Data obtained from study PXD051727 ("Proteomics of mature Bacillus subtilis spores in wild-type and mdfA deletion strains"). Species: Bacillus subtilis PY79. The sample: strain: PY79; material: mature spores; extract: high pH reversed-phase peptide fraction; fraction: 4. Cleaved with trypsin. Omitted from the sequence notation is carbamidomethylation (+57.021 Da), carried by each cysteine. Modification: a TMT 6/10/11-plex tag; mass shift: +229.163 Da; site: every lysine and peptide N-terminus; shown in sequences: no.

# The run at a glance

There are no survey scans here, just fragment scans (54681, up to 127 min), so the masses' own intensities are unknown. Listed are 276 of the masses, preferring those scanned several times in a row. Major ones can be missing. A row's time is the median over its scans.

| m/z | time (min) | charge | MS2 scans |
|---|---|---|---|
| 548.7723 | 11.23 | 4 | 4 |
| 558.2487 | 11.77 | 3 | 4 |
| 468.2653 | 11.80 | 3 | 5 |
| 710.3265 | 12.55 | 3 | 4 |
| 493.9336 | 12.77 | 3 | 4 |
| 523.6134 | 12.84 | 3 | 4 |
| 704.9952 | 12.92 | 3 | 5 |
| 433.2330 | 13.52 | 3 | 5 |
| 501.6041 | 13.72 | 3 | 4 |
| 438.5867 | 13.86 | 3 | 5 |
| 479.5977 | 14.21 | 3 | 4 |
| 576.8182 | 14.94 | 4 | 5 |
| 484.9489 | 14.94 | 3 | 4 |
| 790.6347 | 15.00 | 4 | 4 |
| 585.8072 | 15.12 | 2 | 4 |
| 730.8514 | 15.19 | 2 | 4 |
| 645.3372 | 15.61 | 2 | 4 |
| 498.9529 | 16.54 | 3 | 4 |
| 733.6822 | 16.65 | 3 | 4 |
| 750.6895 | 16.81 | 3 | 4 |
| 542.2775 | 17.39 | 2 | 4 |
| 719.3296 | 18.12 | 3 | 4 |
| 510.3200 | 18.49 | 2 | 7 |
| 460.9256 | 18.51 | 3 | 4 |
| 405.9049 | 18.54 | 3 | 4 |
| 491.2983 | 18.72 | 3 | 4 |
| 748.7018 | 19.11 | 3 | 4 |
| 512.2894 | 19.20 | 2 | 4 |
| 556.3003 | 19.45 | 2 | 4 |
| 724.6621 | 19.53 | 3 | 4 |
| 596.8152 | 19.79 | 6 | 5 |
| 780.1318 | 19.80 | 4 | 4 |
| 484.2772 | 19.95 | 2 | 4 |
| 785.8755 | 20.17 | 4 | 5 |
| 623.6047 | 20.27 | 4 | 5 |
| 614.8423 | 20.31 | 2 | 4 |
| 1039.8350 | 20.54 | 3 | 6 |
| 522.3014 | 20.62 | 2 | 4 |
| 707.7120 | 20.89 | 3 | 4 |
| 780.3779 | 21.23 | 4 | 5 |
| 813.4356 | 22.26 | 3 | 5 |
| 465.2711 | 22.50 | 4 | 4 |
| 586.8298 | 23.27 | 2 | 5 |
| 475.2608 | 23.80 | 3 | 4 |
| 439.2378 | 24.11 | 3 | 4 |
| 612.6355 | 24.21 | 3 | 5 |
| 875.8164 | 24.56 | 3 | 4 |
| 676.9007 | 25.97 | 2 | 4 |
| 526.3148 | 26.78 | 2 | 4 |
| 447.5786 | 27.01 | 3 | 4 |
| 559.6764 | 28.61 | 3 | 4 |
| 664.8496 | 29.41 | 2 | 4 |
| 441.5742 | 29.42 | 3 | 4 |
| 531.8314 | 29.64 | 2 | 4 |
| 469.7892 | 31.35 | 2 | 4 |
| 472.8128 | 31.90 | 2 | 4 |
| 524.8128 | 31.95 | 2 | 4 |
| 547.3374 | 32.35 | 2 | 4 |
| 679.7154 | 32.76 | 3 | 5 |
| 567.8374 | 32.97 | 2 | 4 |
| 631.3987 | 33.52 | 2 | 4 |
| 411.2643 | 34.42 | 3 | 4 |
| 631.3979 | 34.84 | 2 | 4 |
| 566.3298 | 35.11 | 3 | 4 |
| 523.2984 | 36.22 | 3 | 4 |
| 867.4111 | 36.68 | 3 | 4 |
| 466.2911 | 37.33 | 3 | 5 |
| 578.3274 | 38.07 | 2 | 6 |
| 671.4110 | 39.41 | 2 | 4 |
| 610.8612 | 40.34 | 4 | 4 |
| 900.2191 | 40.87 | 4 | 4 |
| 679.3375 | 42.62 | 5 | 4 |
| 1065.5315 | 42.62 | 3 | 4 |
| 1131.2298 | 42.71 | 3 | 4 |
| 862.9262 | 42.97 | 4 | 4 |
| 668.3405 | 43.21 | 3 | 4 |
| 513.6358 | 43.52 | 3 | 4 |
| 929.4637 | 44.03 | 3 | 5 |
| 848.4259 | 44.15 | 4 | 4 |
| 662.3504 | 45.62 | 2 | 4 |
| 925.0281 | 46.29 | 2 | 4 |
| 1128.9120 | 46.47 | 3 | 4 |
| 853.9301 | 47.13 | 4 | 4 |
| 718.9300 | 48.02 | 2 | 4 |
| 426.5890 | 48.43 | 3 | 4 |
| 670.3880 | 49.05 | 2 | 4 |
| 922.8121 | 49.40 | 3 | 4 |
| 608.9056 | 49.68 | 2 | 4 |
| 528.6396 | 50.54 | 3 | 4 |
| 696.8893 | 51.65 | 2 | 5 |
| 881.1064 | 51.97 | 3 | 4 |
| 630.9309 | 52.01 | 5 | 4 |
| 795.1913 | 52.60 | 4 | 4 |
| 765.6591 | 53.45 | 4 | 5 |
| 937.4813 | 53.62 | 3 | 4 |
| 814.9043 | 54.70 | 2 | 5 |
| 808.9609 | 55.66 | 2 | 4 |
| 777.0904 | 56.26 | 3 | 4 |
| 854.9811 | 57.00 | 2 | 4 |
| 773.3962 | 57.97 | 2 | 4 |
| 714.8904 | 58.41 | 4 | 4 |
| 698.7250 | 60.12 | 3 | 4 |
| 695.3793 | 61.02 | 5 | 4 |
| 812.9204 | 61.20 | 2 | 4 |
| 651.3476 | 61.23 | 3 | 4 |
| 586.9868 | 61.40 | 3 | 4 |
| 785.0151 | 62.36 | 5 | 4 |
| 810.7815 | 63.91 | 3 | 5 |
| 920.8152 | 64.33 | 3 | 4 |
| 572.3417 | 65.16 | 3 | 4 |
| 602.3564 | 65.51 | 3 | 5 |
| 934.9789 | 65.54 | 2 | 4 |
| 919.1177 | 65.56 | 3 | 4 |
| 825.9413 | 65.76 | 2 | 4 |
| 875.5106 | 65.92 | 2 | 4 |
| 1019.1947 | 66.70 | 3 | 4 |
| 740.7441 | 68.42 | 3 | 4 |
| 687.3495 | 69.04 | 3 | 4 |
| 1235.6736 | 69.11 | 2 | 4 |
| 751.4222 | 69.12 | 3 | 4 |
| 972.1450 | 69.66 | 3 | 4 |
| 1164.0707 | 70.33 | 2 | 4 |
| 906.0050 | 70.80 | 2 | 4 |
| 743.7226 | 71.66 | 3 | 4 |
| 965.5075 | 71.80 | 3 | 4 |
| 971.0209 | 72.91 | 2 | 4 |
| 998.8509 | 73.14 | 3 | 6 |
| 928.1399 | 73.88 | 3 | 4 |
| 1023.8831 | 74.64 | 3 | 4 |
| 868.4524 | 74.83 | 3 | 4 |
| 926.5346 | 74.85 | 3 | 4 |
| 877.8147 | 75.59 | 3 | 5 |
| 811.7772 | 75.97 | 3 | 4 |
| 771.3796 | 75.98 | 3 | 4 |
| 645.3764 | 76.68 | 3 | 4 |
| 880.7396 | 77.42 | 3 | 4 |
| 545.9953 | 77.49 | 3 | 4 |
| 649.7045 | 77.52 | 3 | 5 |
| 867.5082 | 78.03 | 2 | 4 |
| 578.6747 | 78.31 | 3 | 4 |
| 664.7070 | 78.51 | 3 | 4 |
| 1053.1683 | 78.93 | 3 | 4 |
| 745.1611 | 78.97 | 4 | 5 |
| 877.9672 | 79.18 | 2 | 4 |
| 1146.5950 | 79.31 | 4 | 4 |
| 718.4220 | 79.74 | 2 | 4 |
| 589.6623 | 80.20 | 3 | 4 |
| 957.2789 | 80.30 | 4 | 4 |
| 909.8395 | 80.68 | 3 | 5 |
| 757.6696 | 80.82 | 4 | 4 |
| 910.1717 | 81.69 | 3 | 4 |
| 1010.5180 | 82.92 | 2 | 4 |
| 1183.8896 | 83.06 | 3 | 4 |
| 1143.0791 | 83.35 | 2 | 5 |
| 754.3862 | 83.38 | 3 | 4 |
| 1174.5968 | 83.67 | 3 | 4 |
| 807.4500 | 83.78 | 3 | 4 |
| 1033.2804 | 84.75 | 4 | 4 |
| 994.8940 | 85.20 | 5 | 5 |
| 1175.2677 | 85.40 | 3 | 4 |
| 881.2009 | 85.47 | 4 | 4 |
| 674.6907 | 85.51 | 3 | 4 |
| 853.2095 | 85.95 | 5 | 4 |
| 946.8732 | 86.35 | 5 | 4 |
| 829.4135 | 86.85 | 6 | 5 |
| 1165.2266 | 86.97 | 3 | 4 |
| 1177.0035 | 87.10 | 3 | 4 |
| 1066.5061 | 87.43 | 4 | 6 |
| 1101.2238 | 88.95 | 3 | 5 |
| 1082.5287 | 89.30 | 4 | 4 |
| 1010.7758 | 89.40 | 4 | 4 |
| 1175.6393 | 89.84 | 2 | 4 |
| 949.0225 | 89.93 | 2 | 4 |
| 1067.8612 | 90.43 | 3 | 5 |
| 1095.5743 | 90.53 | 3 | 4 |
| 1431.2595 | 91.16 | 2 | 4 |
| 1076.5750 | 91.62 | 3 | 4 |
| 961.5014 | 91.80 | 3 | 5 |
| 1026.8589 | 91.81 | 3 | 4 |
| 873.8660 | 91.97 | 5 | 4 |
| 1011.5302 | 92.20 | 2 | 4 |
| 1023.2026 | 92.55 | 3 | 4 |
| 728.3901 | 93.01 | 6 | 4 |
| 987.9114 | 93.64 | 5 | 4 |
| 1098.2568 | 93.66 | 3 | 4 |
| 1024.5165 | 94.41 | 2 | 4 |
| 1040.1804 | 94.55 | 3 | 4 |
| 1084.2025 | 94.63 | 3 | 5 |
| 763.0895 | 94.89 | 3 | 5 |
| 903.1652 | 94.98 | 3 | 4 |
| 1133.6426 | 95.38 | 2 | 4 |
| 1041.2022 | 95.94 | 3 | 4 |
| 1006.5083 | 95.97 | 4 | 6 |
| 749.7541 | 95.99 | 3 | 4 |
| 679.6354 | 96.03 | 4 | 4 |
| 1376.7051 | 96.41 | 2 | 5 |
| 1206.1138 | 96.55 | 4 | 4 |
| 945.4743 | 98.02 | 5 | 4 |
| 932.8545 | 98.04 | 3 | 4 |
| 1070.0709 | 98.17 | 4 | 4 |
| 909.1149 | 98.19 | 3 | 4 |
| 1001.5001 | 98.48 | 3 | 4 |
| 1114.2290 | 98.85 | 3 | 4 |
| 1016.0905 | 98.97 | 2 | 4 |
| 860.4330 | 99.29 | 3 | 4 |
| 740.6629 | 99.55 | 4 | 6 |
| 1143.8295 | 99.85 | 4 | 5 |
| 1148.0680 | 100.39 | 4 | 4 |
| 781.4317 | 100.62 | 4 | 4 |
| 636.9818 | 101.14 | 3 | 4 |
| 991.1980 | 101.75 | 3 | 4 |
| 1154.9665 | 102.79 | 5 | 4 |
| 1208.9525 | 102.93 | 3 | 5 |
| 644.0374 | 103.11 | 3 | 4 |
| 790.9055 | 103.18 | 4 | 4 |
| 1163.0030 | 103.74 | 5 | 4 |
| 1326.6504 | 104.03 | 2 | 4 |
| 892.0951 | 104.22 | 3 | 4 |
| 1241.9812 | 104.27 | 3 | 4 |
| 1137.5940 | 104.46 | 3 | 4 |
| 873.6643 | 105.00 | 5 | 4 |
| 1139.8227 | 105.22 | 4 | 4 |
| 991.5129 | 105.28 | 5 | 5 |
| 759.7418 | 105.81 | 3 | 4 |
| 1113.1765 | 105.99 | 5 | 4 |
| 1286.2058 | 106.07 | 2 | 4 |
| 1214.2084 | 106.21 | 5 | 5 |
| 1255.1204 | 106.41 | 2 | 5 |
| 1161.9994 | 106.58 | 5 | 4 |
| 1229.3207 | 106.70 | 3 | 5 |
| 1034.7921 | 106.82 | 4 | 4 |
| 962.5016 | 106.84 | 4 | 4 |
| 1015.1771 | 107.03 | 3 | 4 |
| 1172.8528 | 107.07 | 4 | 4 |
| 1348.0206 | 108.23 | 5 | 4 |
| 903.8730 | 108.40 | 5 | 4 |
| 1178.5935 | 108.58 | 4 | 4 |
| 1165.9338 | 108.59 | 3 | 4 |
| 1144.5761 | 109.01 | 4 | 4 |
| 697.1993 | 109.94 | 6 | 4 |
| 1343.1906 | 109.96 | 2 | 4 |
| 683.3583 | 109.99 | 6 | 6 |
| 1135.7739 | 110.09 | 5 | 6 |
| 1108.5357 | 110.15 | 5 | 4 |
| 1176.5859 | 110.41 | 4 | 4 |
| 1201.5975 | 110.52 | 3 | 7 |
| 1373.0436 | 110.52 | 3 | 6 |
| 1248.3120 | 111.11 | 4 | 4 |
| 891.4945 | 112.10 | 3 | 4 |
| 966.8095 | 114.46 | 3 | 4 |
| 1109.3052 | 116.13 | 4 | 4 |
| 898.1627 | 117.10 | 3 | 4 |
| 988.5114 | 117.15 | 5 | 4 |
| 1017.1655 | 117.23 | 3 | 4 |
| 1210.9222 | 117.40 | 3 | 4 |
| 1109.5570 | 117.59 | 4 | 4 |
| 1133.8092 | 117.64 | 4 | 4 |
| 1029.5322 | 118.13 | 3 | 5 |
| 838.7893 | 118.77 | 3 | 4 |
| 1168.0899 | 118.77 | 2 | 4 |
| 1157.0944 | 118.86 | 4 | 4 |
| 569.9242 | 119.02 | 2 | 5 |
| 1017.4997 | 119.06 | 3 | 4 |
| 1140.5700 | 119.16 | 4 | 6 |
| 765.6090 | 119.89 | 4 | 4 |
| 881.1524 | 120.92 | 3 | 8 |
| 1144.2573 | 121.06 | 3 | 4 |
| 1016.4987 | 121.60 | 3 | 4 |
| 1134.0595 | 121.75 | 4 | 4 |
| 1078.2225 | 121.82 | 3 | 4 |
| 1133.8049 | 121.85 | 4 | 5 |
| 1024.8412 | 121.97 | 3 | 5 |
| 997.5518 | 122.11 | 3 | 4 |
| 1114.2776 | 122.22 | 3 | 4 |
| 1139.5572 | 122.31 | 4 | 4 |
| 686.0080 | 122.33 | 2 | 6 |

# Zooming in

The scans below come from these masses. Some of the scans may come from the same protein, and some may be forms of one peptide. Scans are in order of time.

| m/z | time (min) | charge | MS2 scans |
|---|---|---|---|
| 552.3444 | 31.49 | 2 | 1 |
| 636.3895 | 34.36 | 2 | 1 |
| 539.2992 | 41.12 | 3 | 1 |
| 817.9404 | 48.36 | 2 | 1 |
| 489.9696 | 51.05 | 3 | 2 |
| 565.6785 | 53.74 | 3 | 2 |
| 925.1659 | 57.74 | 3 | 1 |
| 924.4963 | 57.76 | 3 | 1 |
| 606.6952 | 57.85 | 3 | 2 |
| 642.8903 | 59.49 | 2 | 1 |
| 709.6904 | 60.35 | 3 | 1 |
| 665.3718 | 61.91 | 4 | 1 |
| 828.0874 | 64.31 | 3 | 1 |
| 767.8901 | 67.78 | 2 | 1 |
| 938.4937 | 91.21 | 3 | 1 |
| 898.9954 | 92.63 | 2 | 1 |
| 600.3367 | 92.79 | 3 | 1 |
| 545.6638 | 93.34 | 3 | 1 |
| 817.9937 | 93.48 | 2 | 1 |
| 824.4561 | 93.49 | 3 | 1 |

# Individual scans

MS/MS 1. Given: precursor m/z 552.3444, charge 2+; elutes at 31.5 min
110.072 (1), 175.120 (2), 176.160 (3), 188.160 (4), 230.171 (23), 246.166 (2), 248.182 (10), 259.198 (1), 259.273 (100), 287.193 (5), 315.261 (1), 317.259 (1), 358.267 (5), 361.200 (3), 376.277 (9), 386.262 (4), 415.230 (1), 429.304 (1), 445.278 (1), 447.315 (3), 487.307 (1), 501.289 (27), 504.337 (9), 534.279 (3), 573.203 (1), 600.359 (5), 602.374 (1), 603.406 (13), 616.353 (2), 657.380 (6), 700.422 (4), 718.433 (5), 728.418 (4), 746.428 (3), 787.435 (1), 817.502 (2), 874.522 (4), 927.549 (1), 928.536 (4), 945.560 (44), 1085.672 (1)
Top hit: GVDVGAK [near certain, 99%]
From: Ribose import ATP-binding protein RbsA (rbsA, P36947)
Assigned peaks: 230.17 whole tag | 259.20 a1 | 287.19 b1 | 358.27 a2 | 376.28 y1 | 386.26 b2 | 429.30 y2-H2O | 447.32 y2 | 487.31 y3-NH3 | 501.29 b3 | 504.34 y3 | 600.36 b4 | 603.41 y4 | 657.38 b5 | 700.42 y5-H2O | 718.43 y5 | 728.42 b6 | 817.50 y6

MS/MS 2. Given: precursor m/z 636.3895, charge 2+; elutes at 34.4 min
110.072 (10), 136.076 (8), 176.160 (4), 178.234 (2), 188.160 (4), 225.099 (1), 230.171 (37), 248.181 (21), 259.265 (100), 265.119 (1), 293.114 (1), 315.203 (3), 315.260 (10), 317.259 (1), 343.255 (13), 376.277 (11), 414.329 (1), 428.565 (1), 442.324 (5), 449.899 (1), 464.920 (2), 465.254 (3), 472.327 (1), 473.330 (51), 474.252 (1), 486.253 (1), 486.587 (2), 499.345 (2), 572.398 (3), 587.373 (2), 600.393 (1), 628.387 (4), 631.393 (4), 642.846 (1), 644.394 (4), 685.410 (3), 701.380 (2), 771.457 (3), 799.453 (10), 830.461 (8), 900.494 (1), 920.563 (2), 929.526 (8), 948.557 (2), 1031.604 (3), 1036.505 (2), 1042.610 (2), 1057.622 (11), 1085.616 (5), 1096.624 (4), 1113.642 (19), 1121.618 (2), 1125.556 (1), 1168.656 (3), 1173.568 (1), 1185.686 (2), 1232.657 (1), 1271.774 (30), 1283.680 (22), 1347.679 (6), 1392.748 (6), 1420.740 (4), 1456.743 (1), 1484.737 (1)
Top hit: IVGEGNPK [near certain, 99%]
From: Putative disulfide oxidoreductase YuzD (yuzD, O32118)
Assigned peaks: 230.17 whole tag | 315.26 a1 | 343.26 b1 | 376.28 y1 | 414.33 a2 | 442.32 b2 | 473.33 y2 | 499.35 b3 | 587.37 y3 | 600.39 a4 | 628.39 b4 | 644.39 y4 | 685.41 b5 | 771.46 a6 | 799.45 b6 | 830.46 y6 | 929.53 y7 | 1271.77 precursor

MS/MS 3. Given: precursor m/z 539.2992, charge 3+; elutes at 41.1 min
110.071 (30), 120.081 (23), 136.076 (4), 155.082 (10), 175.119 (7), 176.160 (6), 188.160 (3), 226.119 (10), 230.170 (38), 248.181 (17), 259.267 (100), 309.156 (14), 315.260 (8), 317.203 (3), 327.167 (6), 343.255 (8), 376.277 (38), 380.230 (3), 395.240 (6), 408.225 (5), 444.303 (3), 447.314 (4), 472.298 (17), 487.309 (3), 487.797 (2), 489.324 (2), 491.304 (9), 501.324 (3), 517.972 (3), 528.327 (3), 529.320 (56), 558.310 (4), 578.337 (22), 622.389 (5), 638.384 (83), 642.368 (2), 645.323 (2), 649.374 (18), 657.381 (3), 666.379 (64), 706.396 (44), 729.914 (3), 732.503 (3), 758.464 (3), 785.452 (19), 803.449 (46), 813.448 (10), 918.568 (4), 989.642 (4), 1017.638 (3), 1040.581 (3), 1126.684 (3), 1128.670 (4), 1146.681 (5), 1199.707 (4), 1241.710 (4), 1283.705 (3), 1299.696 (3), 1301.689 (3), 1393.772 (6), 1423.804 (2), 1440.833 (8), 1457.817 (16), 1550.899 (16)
Top hit: IEGHFPGASDK [near certain, 99%]
From: Putative adenine deaminase YerA (yerA, O34909)
Assigned peaks: 110.07 Imm-H | 120.08 Imm-F | 155.08 internal PG | 226.12 internal PGA | 230.17 whole tag | 315.26 a1 | 343.26 b1 | 376.28 y1 | 444.30 a2 | 472.30 b2 | 491.30 y2 | 501.32 a3 | 529.32 b3 | 578.34 y3 | 638.38 a4 | 649.37 y4 | 666.38 b4 | 706.40 y5 | 785.45 a5 | 803.45 y6 | 813.45 b5

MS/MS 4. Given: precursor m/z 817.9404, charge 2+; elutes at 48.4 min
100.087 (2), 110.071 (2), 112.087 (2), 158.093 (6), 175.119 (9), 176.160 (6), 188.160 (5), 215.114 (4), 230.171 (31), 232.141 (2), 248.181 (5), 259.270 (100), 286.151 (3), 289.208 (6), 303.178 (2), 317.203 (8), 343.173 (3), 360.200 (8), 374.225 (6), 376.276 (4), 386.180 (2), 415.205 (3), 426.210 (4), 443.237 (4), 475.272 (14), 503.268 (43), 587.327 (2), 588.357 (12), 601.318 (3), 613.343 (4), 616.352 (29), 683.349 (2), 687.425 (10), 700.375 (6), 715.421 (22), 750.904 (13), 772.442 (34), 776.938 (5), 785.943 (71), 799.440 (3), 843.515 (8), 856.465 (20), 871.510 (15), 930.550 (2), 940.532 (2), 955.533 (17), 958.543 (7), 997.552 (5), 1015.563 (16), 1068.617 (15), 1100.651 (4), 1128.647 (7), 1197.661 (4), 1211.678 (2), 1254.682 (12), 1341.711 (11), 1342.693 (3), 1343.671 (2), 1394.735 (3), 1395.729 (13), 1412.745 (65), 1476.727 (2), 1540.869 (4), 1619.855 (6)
Top hit: SGEIVGVSGLM(+15.99)GAGR [near certain, 99%]
From: Ribose import ATP-binding protein RbsA (rbsA, P36947)
Assigned peaks: 112.09 Imm-R-NH3 | 158.09 y1-NH3 | 175.12 y1 | 215.11 y2-NH3 | 230.17 whole tag | 232.14 y2 | 286.15 y3-NH3 | 289.21 a1 | 303.18 y3 | 317.20 b1 | 343.17 y4-NH3 | 360.20 y4 | 374.23 b2 | 443.24 y5-CH4SO | 475.27 a3 | 503.27 b3 | 588.36 a4 | 613.34 y7-CH4SO | 616.35 b4 | 687.43 a5 | 700.38 y8-CH4SO | 715.42 b5 | 772.44 b6 | 785.94 precursor-CH4SO++ | 799.44 y9-CH4SO | 843.52 a7 | 856.47 y10-CH4SO | 871.51 b7 | 930.55 a8 | 940.53 b8-H2O | 955.53 y11-CH4SO | 958.54 b8 | 997.55 b9-H2O | 1015.56 b9 | 1068.62 y12-CH4SO | 1100.65 a10 | 1128.65 b10 | 1197.66 y13-CH4SO | 1211.68 b11-CH4SO | 1254.68 y14-CH4SO

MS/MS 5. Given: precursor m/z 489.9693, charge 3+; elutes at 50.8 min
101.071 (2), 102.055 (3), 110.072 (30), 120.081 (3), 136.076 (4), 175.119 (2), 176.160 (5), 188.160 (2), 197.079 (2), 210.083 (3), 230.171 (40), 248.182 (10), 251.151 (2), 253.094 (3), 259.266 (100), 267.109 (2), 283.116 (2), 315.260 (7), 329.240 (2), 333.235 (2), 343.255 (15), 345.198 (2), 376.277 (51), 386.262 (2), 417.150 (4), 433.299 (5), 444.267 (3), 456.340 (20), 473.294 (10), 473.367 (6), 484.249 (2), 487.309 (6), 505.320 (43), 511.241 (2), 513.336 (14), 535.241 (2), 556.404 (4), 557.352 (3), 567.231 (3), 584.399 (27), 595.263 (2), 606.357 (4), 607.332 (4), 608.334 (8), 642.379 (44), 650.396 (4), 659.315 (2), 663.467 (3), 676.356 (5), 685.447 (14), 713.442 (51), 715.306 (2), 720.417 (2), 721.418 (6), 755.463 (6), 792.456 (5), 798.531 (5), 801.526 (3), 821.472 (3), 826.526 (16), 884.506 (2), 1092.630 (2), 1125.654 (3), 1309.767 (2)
Top hit: ILQELHEK [near certain, 99%]
From: Putative adenine deaminase YerA (yerA, O34909)
Assigned peaks: 101.07 Imm-Q | 102.06 Imm-E | 110.07 Imm-H | 230.17 whole tag | 251.15 internal LH | 267.11 internal HE | 315.26 a1 | 343.26 b1 | 376.28 y1 | 456.34 b2 | 473.29 b6-H2O++ | 487.31 y2-H2O | 505.32 y2 | 556.40 a3 | 584.40 b3 | 642.38 y3 | 685.45 a4 | 713.44 b4 | 755.46 y4 | 798.53 a5 | 826.53 b5 | 884.51 y5 | 1092.63 b7 | 1125.65 y7

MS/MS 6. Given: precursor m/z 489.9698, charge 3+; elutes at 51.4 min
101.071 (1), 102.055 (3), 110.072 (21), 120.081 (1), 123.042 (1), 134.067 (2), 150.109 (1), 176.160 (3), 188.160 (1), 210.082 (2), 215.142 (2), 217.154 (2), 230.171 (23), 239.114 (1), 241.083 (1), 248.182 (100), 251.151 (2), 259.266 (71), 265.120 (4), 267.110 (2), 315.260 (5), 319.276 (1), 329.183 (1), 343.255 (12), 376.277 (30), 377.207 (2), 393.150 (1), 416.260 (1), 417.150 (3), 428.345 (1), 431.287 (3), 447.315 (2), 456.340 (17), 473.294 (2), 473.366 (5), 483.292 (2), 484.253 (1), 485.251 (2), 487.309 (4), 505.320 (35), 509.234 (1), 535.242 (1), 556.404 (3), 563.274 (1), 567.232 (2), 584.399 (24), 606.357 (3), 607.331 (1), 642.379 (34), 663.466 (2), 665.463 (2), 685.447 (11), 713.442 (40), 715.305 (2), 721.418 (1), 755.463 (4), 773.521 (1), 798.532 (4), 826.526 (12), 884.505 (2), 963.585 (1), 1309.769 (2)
Same precursor as scan 5. Shared peaks include that scan's b3, b4, b5, y1, y2, y3, y4 and y5.
Top hit: ILQELHEK [near certain, 99%]
From: Putative adenine deaminase YerA (yerA, O34909)
Assigned peaks: 101.07 Imm-Q | 102.06 Imm-E | 110.07 Imm-H | 230.17 whole tag | 239.11 internal HE-CO | 251.15 internal LH | 267.11 internal HE | 315.26 a1 | 343.26 b1 | 376.28 y1 | 428.35 a2 | 456.34 b2 | 473.29 b6-H2O++ | 487.31 y2-H2O | 505.32 y2 | 509.23 internal ELHE | 556.40 a3 | 584.40 b3 | 642.38 y3 | 685.45 a4 | 713.44 b4 | 755.46 y4 | 798.53 a5 | 826.53 b5 | 884.51 y5 | 963.59 b6

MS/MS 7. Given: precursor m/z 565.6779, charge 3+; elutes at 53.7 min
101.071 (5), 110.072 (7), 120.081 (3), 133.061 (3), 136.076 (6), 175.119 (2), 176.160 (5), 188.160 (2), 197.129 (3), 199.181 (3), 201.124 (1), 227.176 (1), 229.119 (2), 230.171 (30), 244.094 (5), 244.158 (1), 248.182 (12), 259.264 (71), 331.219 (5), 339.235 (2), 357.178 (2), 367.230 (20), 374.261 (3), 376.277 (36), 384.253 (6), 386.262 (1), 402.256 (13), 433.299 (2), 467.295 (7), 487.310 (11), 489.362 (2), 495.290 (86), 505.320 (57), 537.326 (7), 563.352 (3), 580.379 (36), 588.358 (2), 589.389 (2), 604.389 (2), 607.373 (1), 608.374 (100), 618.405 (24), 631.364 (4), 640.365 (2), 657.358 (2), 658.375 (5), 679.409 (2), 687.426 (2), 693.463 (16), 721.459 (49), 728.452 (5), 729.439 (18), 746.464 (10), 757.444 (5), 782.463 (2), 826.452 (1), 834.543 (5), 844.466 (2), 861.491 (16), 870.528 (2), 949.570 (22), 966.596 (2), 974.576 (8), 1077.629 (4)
Top hit: HQLIIDQIEK [near certain, 99%]
From: Uncharacterized HTH-type transcriptional regulator FruR (fruR, O31713)
Assigned peaks: 101.07 Imm-Q | 110.07 Imm-H | 199.18 internal LI-CO | 201.12 internal ID-CO | 227.18 internal LI | 229.12 internal ID | 230.17 whole tag | 244.09 internal DQ | 244.16 y2-H2O++ | 339.24 a1 | 357.18 internal IDQ | 367.23 b1 | 376.28 y1 | 467.30 a2 | 487.31 y2-H2O | 495.29 b2 | 505.32 y2 | 580.38 a3 | 608.37 b3 | 618.41 y3 | 693.46 a4 | 721.46 b4 | 728.45 y4-H2O | 729.44 y4-NH3 | 746.46 y4 | 834.54 b5 | 844.47 y5-NH3 | 861.49 y5 | 949.57 b6 | 974.58 y6 | 1077.63 b7

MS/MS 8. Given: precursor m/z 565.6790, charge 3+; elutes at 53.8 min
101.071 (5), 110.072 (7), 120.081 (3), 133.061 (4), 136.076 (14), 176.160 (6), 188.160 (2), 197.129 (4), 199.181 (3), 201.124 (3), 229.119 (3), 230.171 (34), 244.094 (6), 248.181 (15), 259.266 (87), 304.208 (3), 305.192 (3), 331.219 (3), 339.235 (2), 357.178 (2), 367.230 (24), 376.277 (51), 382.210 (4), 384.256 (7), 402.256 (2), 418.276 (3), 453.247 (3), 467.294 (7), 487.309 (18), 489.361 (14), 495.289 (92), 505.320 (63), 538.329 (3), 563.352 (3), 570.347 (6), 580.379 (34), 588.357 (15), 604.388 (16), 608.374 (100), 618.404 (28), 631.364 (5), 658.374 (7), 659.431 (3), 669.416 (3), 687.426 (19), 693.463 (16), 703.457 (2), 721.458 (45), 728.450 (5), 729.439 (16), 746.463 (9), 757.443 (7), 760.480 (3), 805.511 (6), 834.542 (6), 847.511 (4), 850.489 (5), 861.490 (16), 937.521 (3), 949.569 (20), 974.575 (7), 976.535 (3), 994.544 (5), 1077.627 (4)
Same precursor as scan 7 and at about the same time. Shared peaks include that scan's b6, b7, y1, y2, y3, y4, y5 and y6.
Top hit: HQLIIDQIEK [near certain, 99%]
From: Uncharacterized HTH-type transcriptional regulator FruR (fruR, O31713)
Assigned peaks: 101.07 Imm-Q | 110.07 Imm-H | 201.12 internal ID-CO | 229.12 internal ID | 230.17 whole tag | 244.09 internal DQ | 339.24 a1 | 357.18 internal IDQ | 367.23 b1 | 376.28 y1 | 467.29 a2 | 487.31 y2-H2O | 495.29 b2 | 505.32 y2 | 580.38 a3 | 608.37 b3 | 618.40 y3 | 693.46 a4 | 721.46 b4 | 728.45 y4-H2O | 729.44 y4-NH3 | 746.46 y4 | 834.54 b5 | 861.49 y5 | 949.57 b6 | 974.58 y6 | 1077.63 b7

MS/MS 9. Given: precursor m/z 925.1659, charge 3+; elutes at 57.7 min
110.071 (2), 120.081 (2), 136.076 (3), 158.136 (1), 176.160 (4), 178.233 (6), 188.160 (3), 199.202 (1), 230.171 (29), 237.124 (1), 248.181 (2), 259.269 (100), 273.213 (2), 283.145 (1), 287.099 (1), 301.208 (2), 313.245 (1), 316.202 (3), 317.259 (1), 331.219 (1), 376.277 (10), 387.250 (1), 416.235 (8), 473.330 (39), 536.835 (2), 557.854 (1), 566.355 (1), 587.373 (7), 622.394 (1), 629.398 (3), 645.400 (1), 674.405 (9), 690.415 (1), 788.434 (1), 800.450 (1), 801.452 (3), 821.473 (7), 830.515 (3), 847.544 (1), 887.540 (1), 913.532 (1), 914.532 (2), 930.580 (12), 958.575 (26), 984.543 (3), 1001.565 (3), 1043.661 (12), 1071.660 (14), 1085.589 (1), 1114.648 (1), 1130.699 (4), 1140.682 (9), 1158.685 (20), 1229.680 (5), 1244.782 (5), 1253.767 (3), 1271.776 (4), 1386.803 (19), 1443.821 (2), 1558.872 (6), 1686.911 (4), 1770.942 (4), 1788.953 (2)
Top hit: ADKGQISIN(+0.98)GNETYFSNPK isolated at M+2 [very likely, 90%]
From: Ribose import ATP-binding protein RbsA (rbsA, P36947)
Assigned peaks: 120.08 Imm-F | 136.08 Imm-Y | 230.17 whole tag | 273.21 a1 | 287.10 internal N(+0.98)GN | 301.21 b1 | 376.28 y1 | 387.25 b3++ | 416.24 b2 | 473.33 y2 | 587.37 y3 | 674.41 y4 | 821.47 y5 | 830.52 b4 | 930.58 a5 | 958.58 b5 | 984.54 y6 | 1043.66 a6 | 1071.66 b6 | 1085.59 y7 | 1130.70 a7 | 1140.68 b7-H2O | 1158.69 b7 | 1253.77 b8-H2O | 1271.78 b8 | 1386.80 b9 | 1443.82 b10 | 1686.91 b12 | 1770.94 b13-NH3

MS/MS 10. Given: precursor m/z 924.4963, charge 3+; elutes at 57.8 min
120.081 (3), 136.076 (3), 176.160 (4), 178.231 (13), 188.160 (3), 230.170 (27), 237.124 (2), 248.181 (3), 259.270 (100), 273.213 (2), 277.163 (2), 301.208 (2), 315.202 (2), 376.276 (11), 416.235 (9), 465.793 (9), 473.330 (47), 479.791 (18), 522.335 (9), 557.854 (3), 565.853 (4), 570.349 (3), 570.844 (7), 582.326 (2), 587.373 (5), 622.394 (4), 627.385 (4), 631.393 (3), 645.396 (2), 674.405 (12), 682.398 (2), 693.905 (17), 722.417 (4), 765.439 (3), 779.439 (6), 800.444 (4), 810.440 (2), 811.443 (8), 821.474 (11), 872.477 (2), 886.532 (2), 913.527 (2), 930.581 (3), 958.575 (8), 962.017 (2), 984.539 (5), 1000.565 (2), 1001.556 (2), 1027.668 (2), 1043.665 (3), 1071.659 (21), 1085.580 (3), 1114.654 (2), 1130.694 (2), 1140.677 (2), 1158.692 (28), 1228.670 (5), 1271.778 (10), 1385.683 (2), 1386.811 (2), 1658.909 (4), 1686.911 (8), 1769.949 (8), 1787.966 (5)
Top hit: ADKGQISIN(+0.98)GNETYFSNPK [near certain, 99%]
From: Ribose import ATP-binding protein RbsA (rbsA, P36947)
Assigned peaks: 120.08 Imm-F | 136.08 Imm-Y | 230.17 whole tag | 273.21 a1 | 301.21 b1 | 376.28 y1 | 416.24 b2 | 473.33 y2 | 479.79 b5++ | 570.35 y3-NH3 | 570.84 b7-H2O++ | 587.37 y3 | 627.39 b8-H2O++ | 674.41 y4 | 693.91 b9++ | 722.42 b10++ | 779.44 b11++ | 821.47 y5 | 930.58 a5 | 958.58 b5 | 984.54 y6 | 1043.67 a6 | 1071.66 b6 | 1085.58 y7 | 1130.69 a7 | 1140.68 b7-H2O | 1158.69 b7 | 1271.78 b8 | 1385.68 y10 | 1386.81 b9 | 1658.91 a12 | 1686.91 b12 | 1769.95 b13-H2O | 1787.97 b13

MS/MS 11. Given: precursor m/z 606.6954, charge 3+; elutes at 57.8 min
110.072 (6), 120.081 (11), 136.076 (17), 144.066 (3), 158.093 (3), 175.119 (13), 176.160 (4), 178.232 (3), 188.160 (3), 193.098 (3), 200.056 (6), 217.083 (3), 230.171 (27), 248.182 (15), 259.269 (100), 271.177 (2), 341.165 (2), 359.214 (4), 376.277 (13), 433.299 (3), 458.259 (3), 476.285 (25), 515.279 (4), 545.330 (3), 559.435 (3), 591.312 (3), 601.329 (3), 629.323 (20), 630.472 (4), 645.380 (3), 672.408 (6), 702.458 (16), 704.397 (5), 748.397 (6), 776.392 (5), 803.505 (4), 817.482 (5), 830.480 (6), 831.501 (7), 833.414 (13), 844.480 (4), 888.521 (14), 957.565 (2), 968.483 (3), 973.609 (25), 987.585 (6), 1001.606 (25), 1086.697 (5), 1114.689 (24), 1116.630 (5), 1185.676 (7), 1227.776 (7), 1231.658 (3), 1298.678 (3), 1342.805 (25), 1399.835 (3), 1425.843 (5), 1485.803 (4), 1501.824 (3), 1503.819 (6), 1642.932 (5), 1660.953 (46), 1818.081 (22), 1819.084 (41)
Top hit: KDEGLLLDTSIR [near certain, 99%]
From: Ribose import ATP-binding protein RbsA (rbsA, P36947)
Assigned peaks: 158.09 y1-NH3 | 175.12 y1 | 230.17 whole tag | 271.18 y2-NH3 | 476.29 y4 | 559.44 a1 | 591.31 y5 | 702.46 b2 | 704.40 y6 | 803.51 a3 | 817.48 y7 | 831.50 b3 | 888.52 b4 | 973.61 a5 | 987.59 y9 | 1001.61 b5 | 1086.70 a6 | 1114.69 b6 | 1116.63 y10 | 1227.78 b7 | 1231.66 y11 | 1342.81 b8 | 1425.84 b9-H2O | 1818.08 precursor | 1819.08 precursor M+1

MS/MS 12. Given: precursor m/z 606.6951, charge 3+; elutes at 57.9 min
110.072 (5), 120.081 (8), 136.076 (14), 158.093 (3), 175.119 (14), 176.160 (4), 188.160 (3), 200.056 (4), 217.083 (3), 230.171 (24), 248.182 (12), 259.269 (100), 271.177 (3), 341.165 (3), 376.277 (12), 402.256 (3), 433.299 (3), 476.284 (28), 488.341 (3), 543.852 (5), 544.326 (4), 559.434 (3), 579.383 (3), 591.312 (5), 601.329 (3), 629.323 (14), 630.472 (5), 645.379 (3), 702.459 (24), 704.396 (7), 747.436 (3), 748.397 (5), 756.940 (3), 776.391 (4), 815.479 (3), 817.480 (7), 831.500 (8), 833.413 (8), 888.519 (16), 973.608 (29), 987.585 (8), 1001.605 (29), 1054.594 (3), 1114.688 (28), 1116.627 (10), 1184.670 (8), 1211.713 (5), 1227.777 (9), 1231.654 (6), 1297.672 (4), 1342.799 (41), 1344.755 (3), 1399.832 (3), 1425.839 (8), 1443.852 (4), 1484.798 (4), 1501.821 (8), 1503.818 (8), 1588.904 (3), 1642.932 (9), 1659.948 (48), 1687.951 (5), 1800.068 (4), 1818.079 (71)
The same precursor as scan 11 and at about the same time. The peaks in common include scan 11's y1, y4, y5, y6, y7, y9, y10 and y11.
Top hit: KDEGLLLDTSIR [near certain, 99%]
From: Ribose import ATP-binding protein RbsA (rbsA, P36947)
Assigned peaks: 158.09 y1-NH3 | 175.12 y1 | 230.17 whole tag | 271.18 y2-NH3 | 476.28 y4 | 559.43 a1 | 591.31 y5 | 702.46 b2 | 704.40 y6 | 756.94 b10-H2O++ | 817.48 y7 | 831.50 b3 | 888.52 b4 | 973.61 a5 | 987.59 y9 | 1001.61 b5 | 1114.69 b6 | 1116.63 y10 | 1227.78 b7 | 1231.65 y11 | 1342.80 b8 | 1425.84 b9-H2O | 1443.85 b9 | 1818.08 precursor

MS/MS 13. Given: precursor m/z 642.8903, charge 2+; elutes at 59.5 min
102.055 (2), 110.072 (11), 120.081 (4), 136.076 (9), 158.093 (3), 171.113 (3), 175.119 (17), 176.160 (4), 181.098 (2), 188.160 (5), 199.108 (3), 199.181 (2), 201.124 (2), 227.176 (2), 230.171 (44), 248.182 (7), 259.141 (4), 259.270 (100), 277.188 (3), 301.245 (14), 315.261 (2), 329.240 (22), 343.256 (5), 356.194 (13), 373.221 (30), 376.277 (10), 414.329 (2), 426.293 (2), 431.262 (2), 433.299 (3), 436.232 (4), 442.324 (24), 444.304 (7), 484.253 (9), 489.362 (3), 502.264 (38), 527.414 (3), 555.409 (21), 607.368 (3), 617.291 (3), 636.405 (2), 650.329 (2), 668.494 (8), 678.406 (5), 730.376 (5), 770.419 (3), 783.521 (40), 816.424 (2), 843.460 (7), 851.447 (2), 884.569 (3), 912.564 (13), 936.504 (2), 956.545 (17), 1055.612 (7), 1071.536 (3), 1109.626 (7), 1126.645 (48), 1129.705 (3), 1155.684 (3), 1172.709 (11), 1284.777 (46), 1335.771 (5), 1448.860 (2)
Top hit: VLILDEPTR [near certain, 99%]
From: Ribose import ATP-binding protein RbsA (rbsA, P36947)
Assigned peaks: 102.06 Imm-E | 158.09 y1-NH3 | 171.11 internal PT-CO | 175.12 y1 | 181.10 internal PT-H2O | 199.11 internal PT | 199.18 internal LI-CO | 227.18 internal LI | 230.17 whole tag | 259.14 y2-NH3 | 301.25 a1 | 329.24 b1 | 356.19 y3-NH3 | 373.22 y3 | 414.33 a2 | 442.32 b2 | 484.25 y4-H2O | 502.26 y4 | 527.41 a3 | 555.41 b3 | 617.29 y5 | 668.49 b4 | 730.38 y6 | 783.52 b5 | 843.46 y7 | 884.57 a6 | 912.56 b6 | 956.55 y8 | 1284.78 precursor

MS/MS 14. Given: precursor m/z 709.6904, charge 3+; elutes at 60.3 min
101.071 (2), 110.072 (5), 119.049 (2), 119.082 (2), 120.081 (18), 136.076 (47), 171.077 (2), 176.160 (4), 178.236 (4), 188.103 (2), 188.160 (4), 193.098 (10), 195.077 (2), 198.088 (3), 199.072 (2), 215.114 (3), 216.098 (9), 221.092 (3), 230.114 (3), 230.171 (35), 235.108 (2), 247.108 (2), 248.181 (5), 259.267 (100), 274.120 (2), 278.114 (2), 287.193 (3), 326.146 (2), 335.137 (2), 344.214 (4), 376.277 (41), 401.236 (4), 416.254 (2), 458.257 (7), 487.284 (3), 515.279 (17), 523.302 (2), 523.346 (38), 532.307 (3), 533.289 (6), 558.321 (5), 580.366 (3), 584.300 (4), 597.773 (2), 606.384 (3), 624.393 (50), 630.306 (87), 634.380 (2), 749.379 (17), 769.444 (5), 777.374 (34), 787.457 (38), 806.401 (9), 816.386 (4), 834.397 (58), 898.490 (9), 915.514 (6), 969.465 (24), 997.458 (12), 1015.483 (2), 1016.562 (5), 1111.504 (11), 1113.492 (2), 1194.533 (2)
Top hit: none found

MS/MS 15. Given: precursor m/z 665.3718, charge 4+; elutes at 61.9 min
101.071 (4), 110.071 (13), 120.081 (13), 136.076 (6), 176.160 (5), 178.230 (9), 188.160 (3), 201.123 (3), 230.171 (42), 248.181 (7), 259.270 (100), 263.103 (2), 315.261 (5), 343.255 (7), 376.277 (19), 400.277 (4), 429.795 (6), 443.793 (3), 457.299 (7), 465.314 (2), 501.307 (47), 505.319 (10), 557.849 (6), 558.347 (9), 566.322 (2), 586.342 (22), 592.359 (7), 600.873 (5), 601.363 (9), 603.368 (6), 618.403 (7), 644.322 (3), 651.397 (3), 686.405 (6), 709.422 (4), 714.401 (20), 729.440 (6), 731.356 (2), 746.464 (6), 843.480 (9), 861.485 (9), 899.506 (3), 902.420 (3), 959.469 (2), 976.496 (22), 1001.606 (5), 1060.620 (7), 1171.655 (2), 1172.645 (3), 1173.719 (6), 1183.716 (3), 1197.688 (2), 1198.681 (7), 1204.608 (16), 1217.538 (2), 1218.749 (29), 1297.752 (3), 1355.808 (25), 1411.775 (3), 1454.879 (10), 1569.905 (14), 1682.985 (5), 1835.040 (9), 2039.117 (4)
Top hit: LGGEQFDIDVHKDQIEK [near certain, 99%]
From: Uncharacterized protein YvbH (yvbH, O32245)
Assigned peaks: 101.07 Imm-Q | 110.07 Imm-H | 120.08 Imm-F | 230.17 whole tag | 263.10 internal FD | 315.26 a1 | 343.26 b1 | 376.28 y1 | 400.28 b2 | 457.30 b3 | 505.32 y2 | 558.35 a4 | 586.34 b4 | 600.87 y6-H2O++ | 601.36 y6-NH3++ | 618.40 y3 | 686.41 a5 | 709.42 internal DVHK | 714.40 b5 | 729.44 y4-NH3 | 746.46 y4 | 843.48 y5-H2O | 861.49 y5 | 899.51 b12++ | 959.47 b7-NH3 | 976.50 b7 | 1204.61 b9 | 1218.75 y6 | 1355.81 y7 | 1454.88 y8 | 1569.91 y9 | 1682.99 y10

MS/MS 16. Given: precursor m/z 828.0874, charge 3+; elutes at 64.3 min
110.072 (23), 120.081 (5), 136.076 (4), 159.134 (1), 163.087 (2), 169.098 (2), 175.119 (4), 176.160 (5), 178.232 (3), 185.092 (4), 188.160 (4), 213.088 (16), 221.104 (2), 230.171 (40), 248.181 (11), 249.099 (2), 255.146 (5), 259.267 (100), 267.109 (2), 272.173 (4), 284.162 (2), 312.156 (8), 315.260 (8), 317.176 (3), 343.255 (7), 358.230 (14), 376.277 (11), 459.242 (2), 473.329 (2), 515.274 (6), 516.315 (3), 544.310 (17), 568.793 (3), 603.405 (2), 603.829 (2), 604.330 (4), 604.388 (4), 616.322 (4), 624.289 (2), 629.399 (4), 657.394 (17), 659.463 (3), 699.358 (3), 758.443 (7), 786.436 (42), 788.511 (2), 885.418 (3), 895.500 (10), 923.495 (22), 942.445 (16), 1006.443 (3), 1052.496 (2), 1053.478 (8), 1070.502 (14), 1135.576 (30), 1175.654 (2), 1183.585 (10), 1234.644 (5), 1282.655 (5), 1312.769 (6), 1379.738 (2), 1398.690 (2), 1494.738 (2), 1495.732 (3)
Top hit: QWIEHPDVIQGGEM(+15.99)TGWPR isolated at M+1 [very likely, 90%]
From: Putative adenine deaminase YerA (yerA, O34909)
Assigned peaks: 110.07 Imm-H | 175.12 y1 | 230.17 whole tag | 255.15 y2-NH3 | 272.17 y2 | 312.16 internal PDV | 358.23 b1 | 515.27 y4 | 516.32 a2 | 544.31 b2 | 616.32 y5 | 629.40 a3 | 657.39 b3 | 699.36 y6-CH4SO | 758.44 a4 | 786.44 b4 | 885.42 y8-CH4SO | 895.50 a5 | 923.50 b5 | 942.45 y9-CH4SO | 1006.44 y9 | 1070.50 y10-CH4SO | 1135.58 b7 | 1183.59 y11-CH4SO | 1234.64 b8 | 1282.66 y12-CH4SO | 1494.74 y14-CH4SO | 1495.73 y14-CH4SO M+1

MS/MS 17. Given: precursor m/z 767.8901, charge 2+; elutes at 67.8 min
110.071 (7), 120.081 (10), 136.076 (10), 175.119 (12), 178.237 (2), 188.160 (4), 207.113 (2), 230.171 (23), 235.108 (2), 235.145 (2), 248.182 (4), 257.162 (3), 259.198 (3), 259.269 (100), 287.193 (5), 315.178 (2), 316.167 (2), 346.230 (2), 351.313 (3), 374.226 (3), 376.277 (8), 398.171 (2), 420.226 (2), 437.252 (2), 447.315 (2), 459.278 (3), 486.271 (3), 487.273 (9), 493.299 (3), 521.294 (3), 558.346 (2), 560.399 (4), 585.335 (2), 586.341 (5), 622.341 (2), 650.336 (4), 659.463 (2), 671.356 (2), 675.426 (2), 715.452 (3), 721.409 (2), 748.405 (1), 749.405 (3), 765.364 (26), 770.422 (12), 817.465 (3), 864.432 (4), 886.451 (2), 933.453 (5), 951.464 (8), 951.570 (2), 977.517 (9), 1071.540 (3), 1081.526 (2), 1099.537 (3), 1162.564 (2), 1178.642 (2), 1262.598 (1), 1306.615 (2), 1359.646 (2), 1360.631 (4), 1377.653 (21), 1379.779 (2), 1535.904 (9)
Top hit: GSFEDVSFYVR [near certain, 99%]
From: Ribose import ATP-binding protein RbsA (rbsA, P36947)
Assigned peaks: 120.08 Imm-F | 136.08 Imm-Y | 175.12 y1 | 230.17 whole tag | 257.16 y2-NH3 | 259.20 a1 | 287.19 b1 | 346.23 a2 | 374.23 b2 | 398.17 internal SFY | 420.23 y3-NH3 | 437.25 y3 | 493.30 a3 | 521.29 b3 | 622.34 a4 | 650.34 b4 | 671.36 y5 | 765.36 b5 | 770.42 y6 | 864.43 b6 | 933.45 b7-H2O | 951.46 b7

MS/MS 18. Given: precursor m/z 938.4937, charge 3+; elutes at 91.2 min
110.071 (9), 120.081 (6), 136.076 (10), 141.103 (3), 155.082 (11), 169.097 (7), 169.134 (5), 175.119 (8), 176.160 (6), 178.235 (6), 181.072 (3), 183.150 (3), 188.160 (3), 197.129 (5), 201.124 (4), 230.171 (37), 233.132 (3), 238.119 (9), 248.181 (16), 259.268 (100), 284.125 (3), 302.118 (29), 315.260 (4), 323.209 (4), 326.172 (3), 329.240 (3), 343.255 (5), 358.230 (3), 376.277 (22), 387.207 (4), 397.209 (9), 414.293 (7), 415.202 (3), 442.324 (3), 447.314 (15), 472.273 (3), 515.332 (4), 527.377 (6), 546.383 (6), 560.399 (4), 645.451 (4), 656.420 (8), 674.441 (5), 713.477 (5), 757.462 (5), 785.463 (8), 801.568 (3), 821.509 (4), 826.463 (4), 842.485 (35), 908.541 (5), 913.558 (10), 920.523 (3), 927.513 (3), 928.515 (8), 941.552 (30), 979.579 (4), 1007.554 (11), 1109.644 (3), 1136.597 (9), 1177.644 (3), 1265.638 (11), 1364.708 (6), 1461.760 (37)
Top hit: IALEEGVPAIDAYN(+0.98)M(+15.99)ASFNIAK isolated at M+1 [very likely, 90%]
From: Putative adenine deaminase YerA (yerA, O34909)
Assigned peaks: 120.08 Imm-F | 136.08 Imm-Y | 230.17 whole tag | 315.26 a1 | 343.26 b1 | 376.28 y1 | 397.21 internal PAID | 414.29 b2 | 447.31 y2 | 527.38 b3 | 560.40 y3 | 656.42 b4 | 674.44 y4 | 785.46 b5 | 821.51 y5 | 842.49 b6 | 908.54 y6 | 913.56 a7 | 941.55 b7 | 979.58 y7 | 1109.64 b9 | 1177.64 y9-CH4SO

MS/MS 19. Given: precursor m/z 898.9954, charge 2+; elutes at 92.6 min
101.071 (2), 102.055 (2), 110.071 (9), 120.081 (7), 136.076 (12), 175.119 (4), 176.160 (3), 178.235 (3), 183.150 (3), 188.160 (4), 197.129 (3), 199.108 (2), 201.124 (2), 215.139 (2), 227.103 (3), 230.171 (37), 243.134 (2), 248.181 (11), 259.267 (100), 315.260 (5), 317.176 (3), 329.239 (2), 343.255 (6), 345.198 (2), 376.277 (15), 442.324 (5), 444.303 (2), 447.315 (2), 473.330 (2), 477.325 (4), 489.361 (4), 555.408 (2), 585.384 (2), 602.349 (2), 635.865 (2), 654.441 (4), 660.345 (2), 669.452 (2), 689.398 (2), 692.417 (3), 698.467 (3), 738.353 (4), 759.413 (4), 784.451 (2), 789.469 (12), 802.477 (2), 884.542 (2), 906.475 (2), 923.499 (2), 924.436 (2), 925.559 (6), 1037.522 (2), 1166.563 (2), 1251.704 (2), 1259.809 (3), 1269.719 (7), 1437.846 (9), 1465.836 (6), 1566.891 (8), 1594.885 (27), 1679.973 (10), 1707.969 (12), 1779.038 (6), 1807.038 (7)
Top hit: DTYEWLEAALK [very likely, 90%]
From: Putative disulfide oxidoreductase YuzD (yuzD, O32118)
Assigned peaks: 102.06 Imm-E | 136.08 Imm-Y | 230.17 whole tag | 345.20 b1 | 376.28 y1 | 489.36 y2 | 738.35 b4 | 924.44 b5 | 1037.52 b6 | 1166.56 b7

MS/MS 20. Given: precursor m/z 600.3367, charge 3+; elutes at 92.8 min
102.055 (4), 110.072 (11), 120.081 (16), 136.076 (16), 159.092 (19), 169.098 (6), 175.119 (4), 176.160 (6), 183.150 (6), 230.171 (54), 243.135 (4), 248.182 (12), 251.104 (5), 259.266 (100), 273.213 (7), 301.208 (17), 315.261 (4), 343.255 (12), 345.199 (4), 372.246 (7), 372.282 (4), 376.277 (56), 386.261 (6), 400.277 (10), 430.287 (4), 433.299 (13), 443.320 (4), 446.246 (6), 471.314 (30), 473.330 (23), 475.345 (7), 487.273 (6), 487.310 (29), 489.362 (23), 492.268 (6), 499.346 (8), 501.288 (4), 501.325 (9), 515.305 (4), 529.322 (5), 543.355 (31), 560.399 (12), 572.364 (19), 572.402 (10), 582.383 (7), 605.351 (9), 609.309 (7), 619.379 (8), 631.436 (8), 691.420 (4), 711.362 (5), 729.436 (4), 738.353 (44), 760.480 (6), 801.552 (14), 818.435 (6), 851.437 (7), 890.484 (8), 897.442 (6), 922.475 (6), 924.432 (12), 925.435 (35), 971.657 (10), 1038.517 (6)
Top hit: DTYEWLEAALK isolated at M+2 [near certain, 99%]
From: Putative disulfide oxidoreductase YuzD (yuzD, O32118)
Assigned peaks: 102.06 Imm-E | 136.08 Imm-Y | 159.09 Imm-W | 230.17 whole tag | 345.20 b1 | 376.28 y1 | 446.25 b2 | 489.36 y2 | 560.40 y3 | 609.31 b3 | 631.44 y4 | 738.35 b4 | 760.48 y5 | 924.43 b5 | 925.44 b5 M+1

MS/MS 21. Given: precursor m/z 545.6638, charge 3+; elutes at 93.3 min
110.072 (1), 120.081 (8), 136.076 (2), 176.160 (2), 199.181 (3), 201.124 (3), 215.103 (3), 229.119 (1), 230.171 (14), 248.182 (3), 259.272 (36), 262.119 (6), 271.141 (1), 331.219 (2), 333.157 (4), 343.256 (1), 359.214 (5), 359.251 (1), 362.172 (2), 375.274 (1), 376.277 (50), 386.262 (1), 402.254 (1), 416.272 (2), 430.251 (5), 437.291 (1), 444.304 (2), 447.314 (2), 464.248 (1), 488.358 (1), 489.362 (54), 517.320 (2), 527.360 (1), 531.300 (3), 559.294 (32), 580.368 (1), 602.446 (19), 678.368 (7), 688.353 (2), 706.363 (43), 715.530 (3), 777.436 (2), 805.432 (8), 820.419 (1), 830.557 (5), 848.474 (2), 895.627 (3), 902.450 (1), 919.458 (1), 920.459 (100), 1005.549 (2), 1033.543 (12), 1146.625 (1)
Top hit: EAEFVDLLIK [near certain, 99%]
From: Ribose import ATP-binding protein RbsA (rbsA, P36947)
Assigned peaks: 120.08 Imm-F | 201.12 internal DL-CO | 215.10 internal VD | 229.12 internal DL | 230.17 whole tag | 331.22 a1 | 359.21 b1 | 359.25 y1-NH3 | 362.17 internal FVD | 376.28 y1 | 402.25 a2 | 430.25 b2 | 489.36 y2 | 531.30 a3 | 559.29 b3 | 602.45 y3 | 678.37 a4 | 688.35 b4-H2O | 706.36 b4 | 715.53 y4 | 777.44 a5 | 805.43 b5 | 830.56 y5 | 902.45 b6-H2O | 920.46 b6 | 1005.55 a7 | 1033.54 b7 | 1146.63 b8

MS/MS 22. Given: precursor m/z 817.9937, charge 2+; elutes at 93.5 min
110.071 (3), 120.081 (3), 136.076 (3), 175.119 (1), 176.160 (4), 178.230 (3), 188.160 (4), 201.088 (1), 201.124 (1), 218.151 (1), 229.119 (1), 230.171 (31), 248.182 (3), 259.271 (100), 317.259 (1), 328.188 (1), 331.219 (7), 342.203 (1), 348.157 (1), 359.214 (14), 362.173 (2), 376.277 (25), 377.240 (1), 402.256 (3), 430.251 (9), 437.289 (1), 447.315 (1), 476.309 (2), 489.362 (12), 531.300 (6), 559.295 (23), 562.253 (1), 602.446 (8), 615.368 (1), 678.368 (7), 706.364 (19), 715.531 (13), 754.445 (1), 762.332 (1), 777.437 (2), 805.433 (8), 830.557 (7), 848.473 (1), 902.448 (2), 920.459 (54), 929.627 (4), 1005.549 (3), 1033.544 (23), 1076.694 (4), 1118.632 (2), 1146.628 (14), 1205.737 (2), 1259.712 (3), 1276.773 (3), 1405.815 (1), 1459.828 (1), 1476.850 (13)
Same neutral mass as scan 21, in a different charge state and at about the same time. Shared peaks include that scan's b6, b7, b8, y1, y2, y3, y4 and y5.
Top hit: EAEFVDLLIK [near certain, 99%]
From: Ribose import ATP-binding protein RbsA (rbsA, P36947)
Assigned peaks: 120.08 Imm-F | 201.09 internal AE | 201.12 internal DL-CO | 229.12 internal DL | 230.17 whole tag | 328.19 internal VDL | 331.22 a1 | 342.20 internal DLL | 348.16 internal AEF | 359.21 b1 | 362.17 internal FVD | 376.28 y1 | 402.26 a2 | 430.25 b2 | 489.36 y2 | 531.30 a3 | 559.30 b3 | 602.45 y3 | 678.37 a4 | 706.36 b4 | 715.53 y4 | 777.44 a5 | 805.43 b5 | 830.56 y5 | 902.45 b6-H2O | 920.46 b6 | 929.63 y6 | 1005.55 a7 | 1033.54 b7 | 1076.69 y7 | 1118.63 a8 | 1146.63 b8 | 1205.74 y8 | 1259.71 b9 | 1276.77 y9

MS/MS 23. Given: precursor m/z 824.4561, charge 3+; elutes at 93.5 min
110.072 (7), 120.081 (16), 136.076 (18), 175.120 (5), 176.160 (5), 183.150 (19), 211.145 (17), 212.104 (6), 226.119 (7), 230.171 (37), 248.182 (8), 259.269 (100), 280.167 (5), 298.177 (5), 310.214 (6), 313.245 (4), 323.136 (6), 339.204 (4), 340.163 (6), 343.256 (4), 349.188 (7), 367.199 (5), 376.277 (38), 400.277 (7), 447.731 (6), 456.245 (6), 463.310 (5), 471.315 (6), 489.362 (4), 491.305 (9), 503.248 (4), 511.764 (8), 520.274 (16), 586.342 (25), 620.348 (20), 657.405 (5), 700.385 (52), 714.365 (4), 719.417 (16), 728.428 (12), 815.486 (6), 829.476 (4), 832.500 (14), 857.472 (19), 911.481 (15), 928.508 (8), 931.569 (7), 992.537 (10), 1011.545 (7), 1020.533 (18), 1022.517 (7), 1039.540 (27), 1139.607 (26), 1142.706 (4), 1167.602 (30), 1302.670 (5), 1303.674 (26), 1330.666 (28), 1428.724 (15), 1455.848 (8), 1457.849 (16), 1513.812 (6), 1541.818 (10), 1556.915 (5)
Top hit: IRNDEYFYPLVLVEDK [near certain, 99%]
From: Putative disulfide oxidoreductase YuzD (yuzD, O32118)
Assigned peaks: 120.08 Imm-F | 136.08 Imm-Y | 230.17 whole tag | 310.21 internal PLV | 343.26 b1 | 376.28 y1 | 491.31 y2 | 620.35 y3 | 714.37 b9++ | 719.42 y4 | 728.43 b4 | 829.48 a5 | 832.50 y5 | 857.47 b5 | 931.57 y6 | 992.54 a6 | 1020.53 b6 | 1039.54 b15-H2O++ | 1139.61 a7 | 1167.60 b7 | 1302.67 a8 | 1330.67 b8

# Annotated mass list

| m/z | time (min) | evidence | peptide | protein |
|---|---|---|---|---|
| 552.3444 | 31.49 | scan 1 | GVDVGAK | rbsA |
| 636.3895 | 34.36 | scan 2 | IVGEGNPK | yuzD |
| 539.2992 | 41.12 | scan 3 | IEGHFPGASDK | yerA |
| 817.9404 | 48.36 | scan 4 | SGEIVGVSGLM(+15.99)GAGR | rbsA |
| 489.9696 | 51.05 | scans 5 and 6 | ILQELHEK | yerA |
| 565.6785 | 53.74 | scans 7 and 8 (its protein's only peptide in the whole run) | HQLIIDQIEK | fruR (rests on one peptide) |
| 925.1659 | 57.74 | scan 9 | ADKGQISIN(+0.98)GNETYFSNPK isolated at M+2 | rbsA |
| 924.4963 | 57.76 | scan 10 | ADKGQISIN(+0.98)GNETYFSNPK | rbsA |
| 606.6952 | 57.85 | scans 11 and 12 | KDEGLLLDTSIR | rbsA |
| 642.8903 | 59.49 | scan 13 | VLILDEPTR | rbsA |
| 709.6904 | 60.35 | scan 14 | unlabelled | - |
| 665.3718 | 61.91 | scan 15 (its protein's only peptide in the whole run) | LGGEQFDIDVHKDQIEK | yvbH (rests on one peptide) |
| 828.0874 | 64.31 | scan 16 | QWIEHPDVIQGGEM(+15.99)TGWPR isolated at M+1 | yerA |
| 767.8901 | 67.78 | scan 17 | GSFEDVSFYVR | rbsA |
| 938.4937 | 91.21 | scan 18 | IALEEGVPAIDAYN(+0.98)M(+15.99)ASFNIAK isolated at M+1 | yerA |
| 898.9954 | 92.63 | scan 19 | DTYEWLEAALK | yuzD |
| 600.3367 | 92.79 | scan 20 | DTYEWLEAALK isolated at M+2 | yuzD |
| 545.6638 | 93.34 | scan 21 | EAEFVDLLIK | rbsA |
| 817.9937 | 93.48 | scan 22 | EAEFVDLLIK | rbsA |
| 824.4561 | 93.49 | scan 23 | IRNDEYFYPLVLVEDK | yuzD |

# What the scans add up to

- Scans 1, 4, 9, 10, 11, 12, 13, 17, 21 and 22: 7 peptides of Ribose import ATP-binding protein RbsA (rbsA, P36947). These scans cover residues 54-72, 265-290, 336-347, 369-378 and 414-429 of its 493 residues.
- Scans 2, 19, 20 and 23: 3 peptides of Putative disulfide oxidoreductase YuzD (yuzD, O32118). These scans cover residues 27-37 and 68-91 of its 108 residues.
- Scans 3, 5, 6, 16 and 18: 4 peptides of Putative adenine deaminase YerA (yerA, O34909). These scans cover residues 167-185, 207-217, 263-270 and 301-322 of its 580 residues.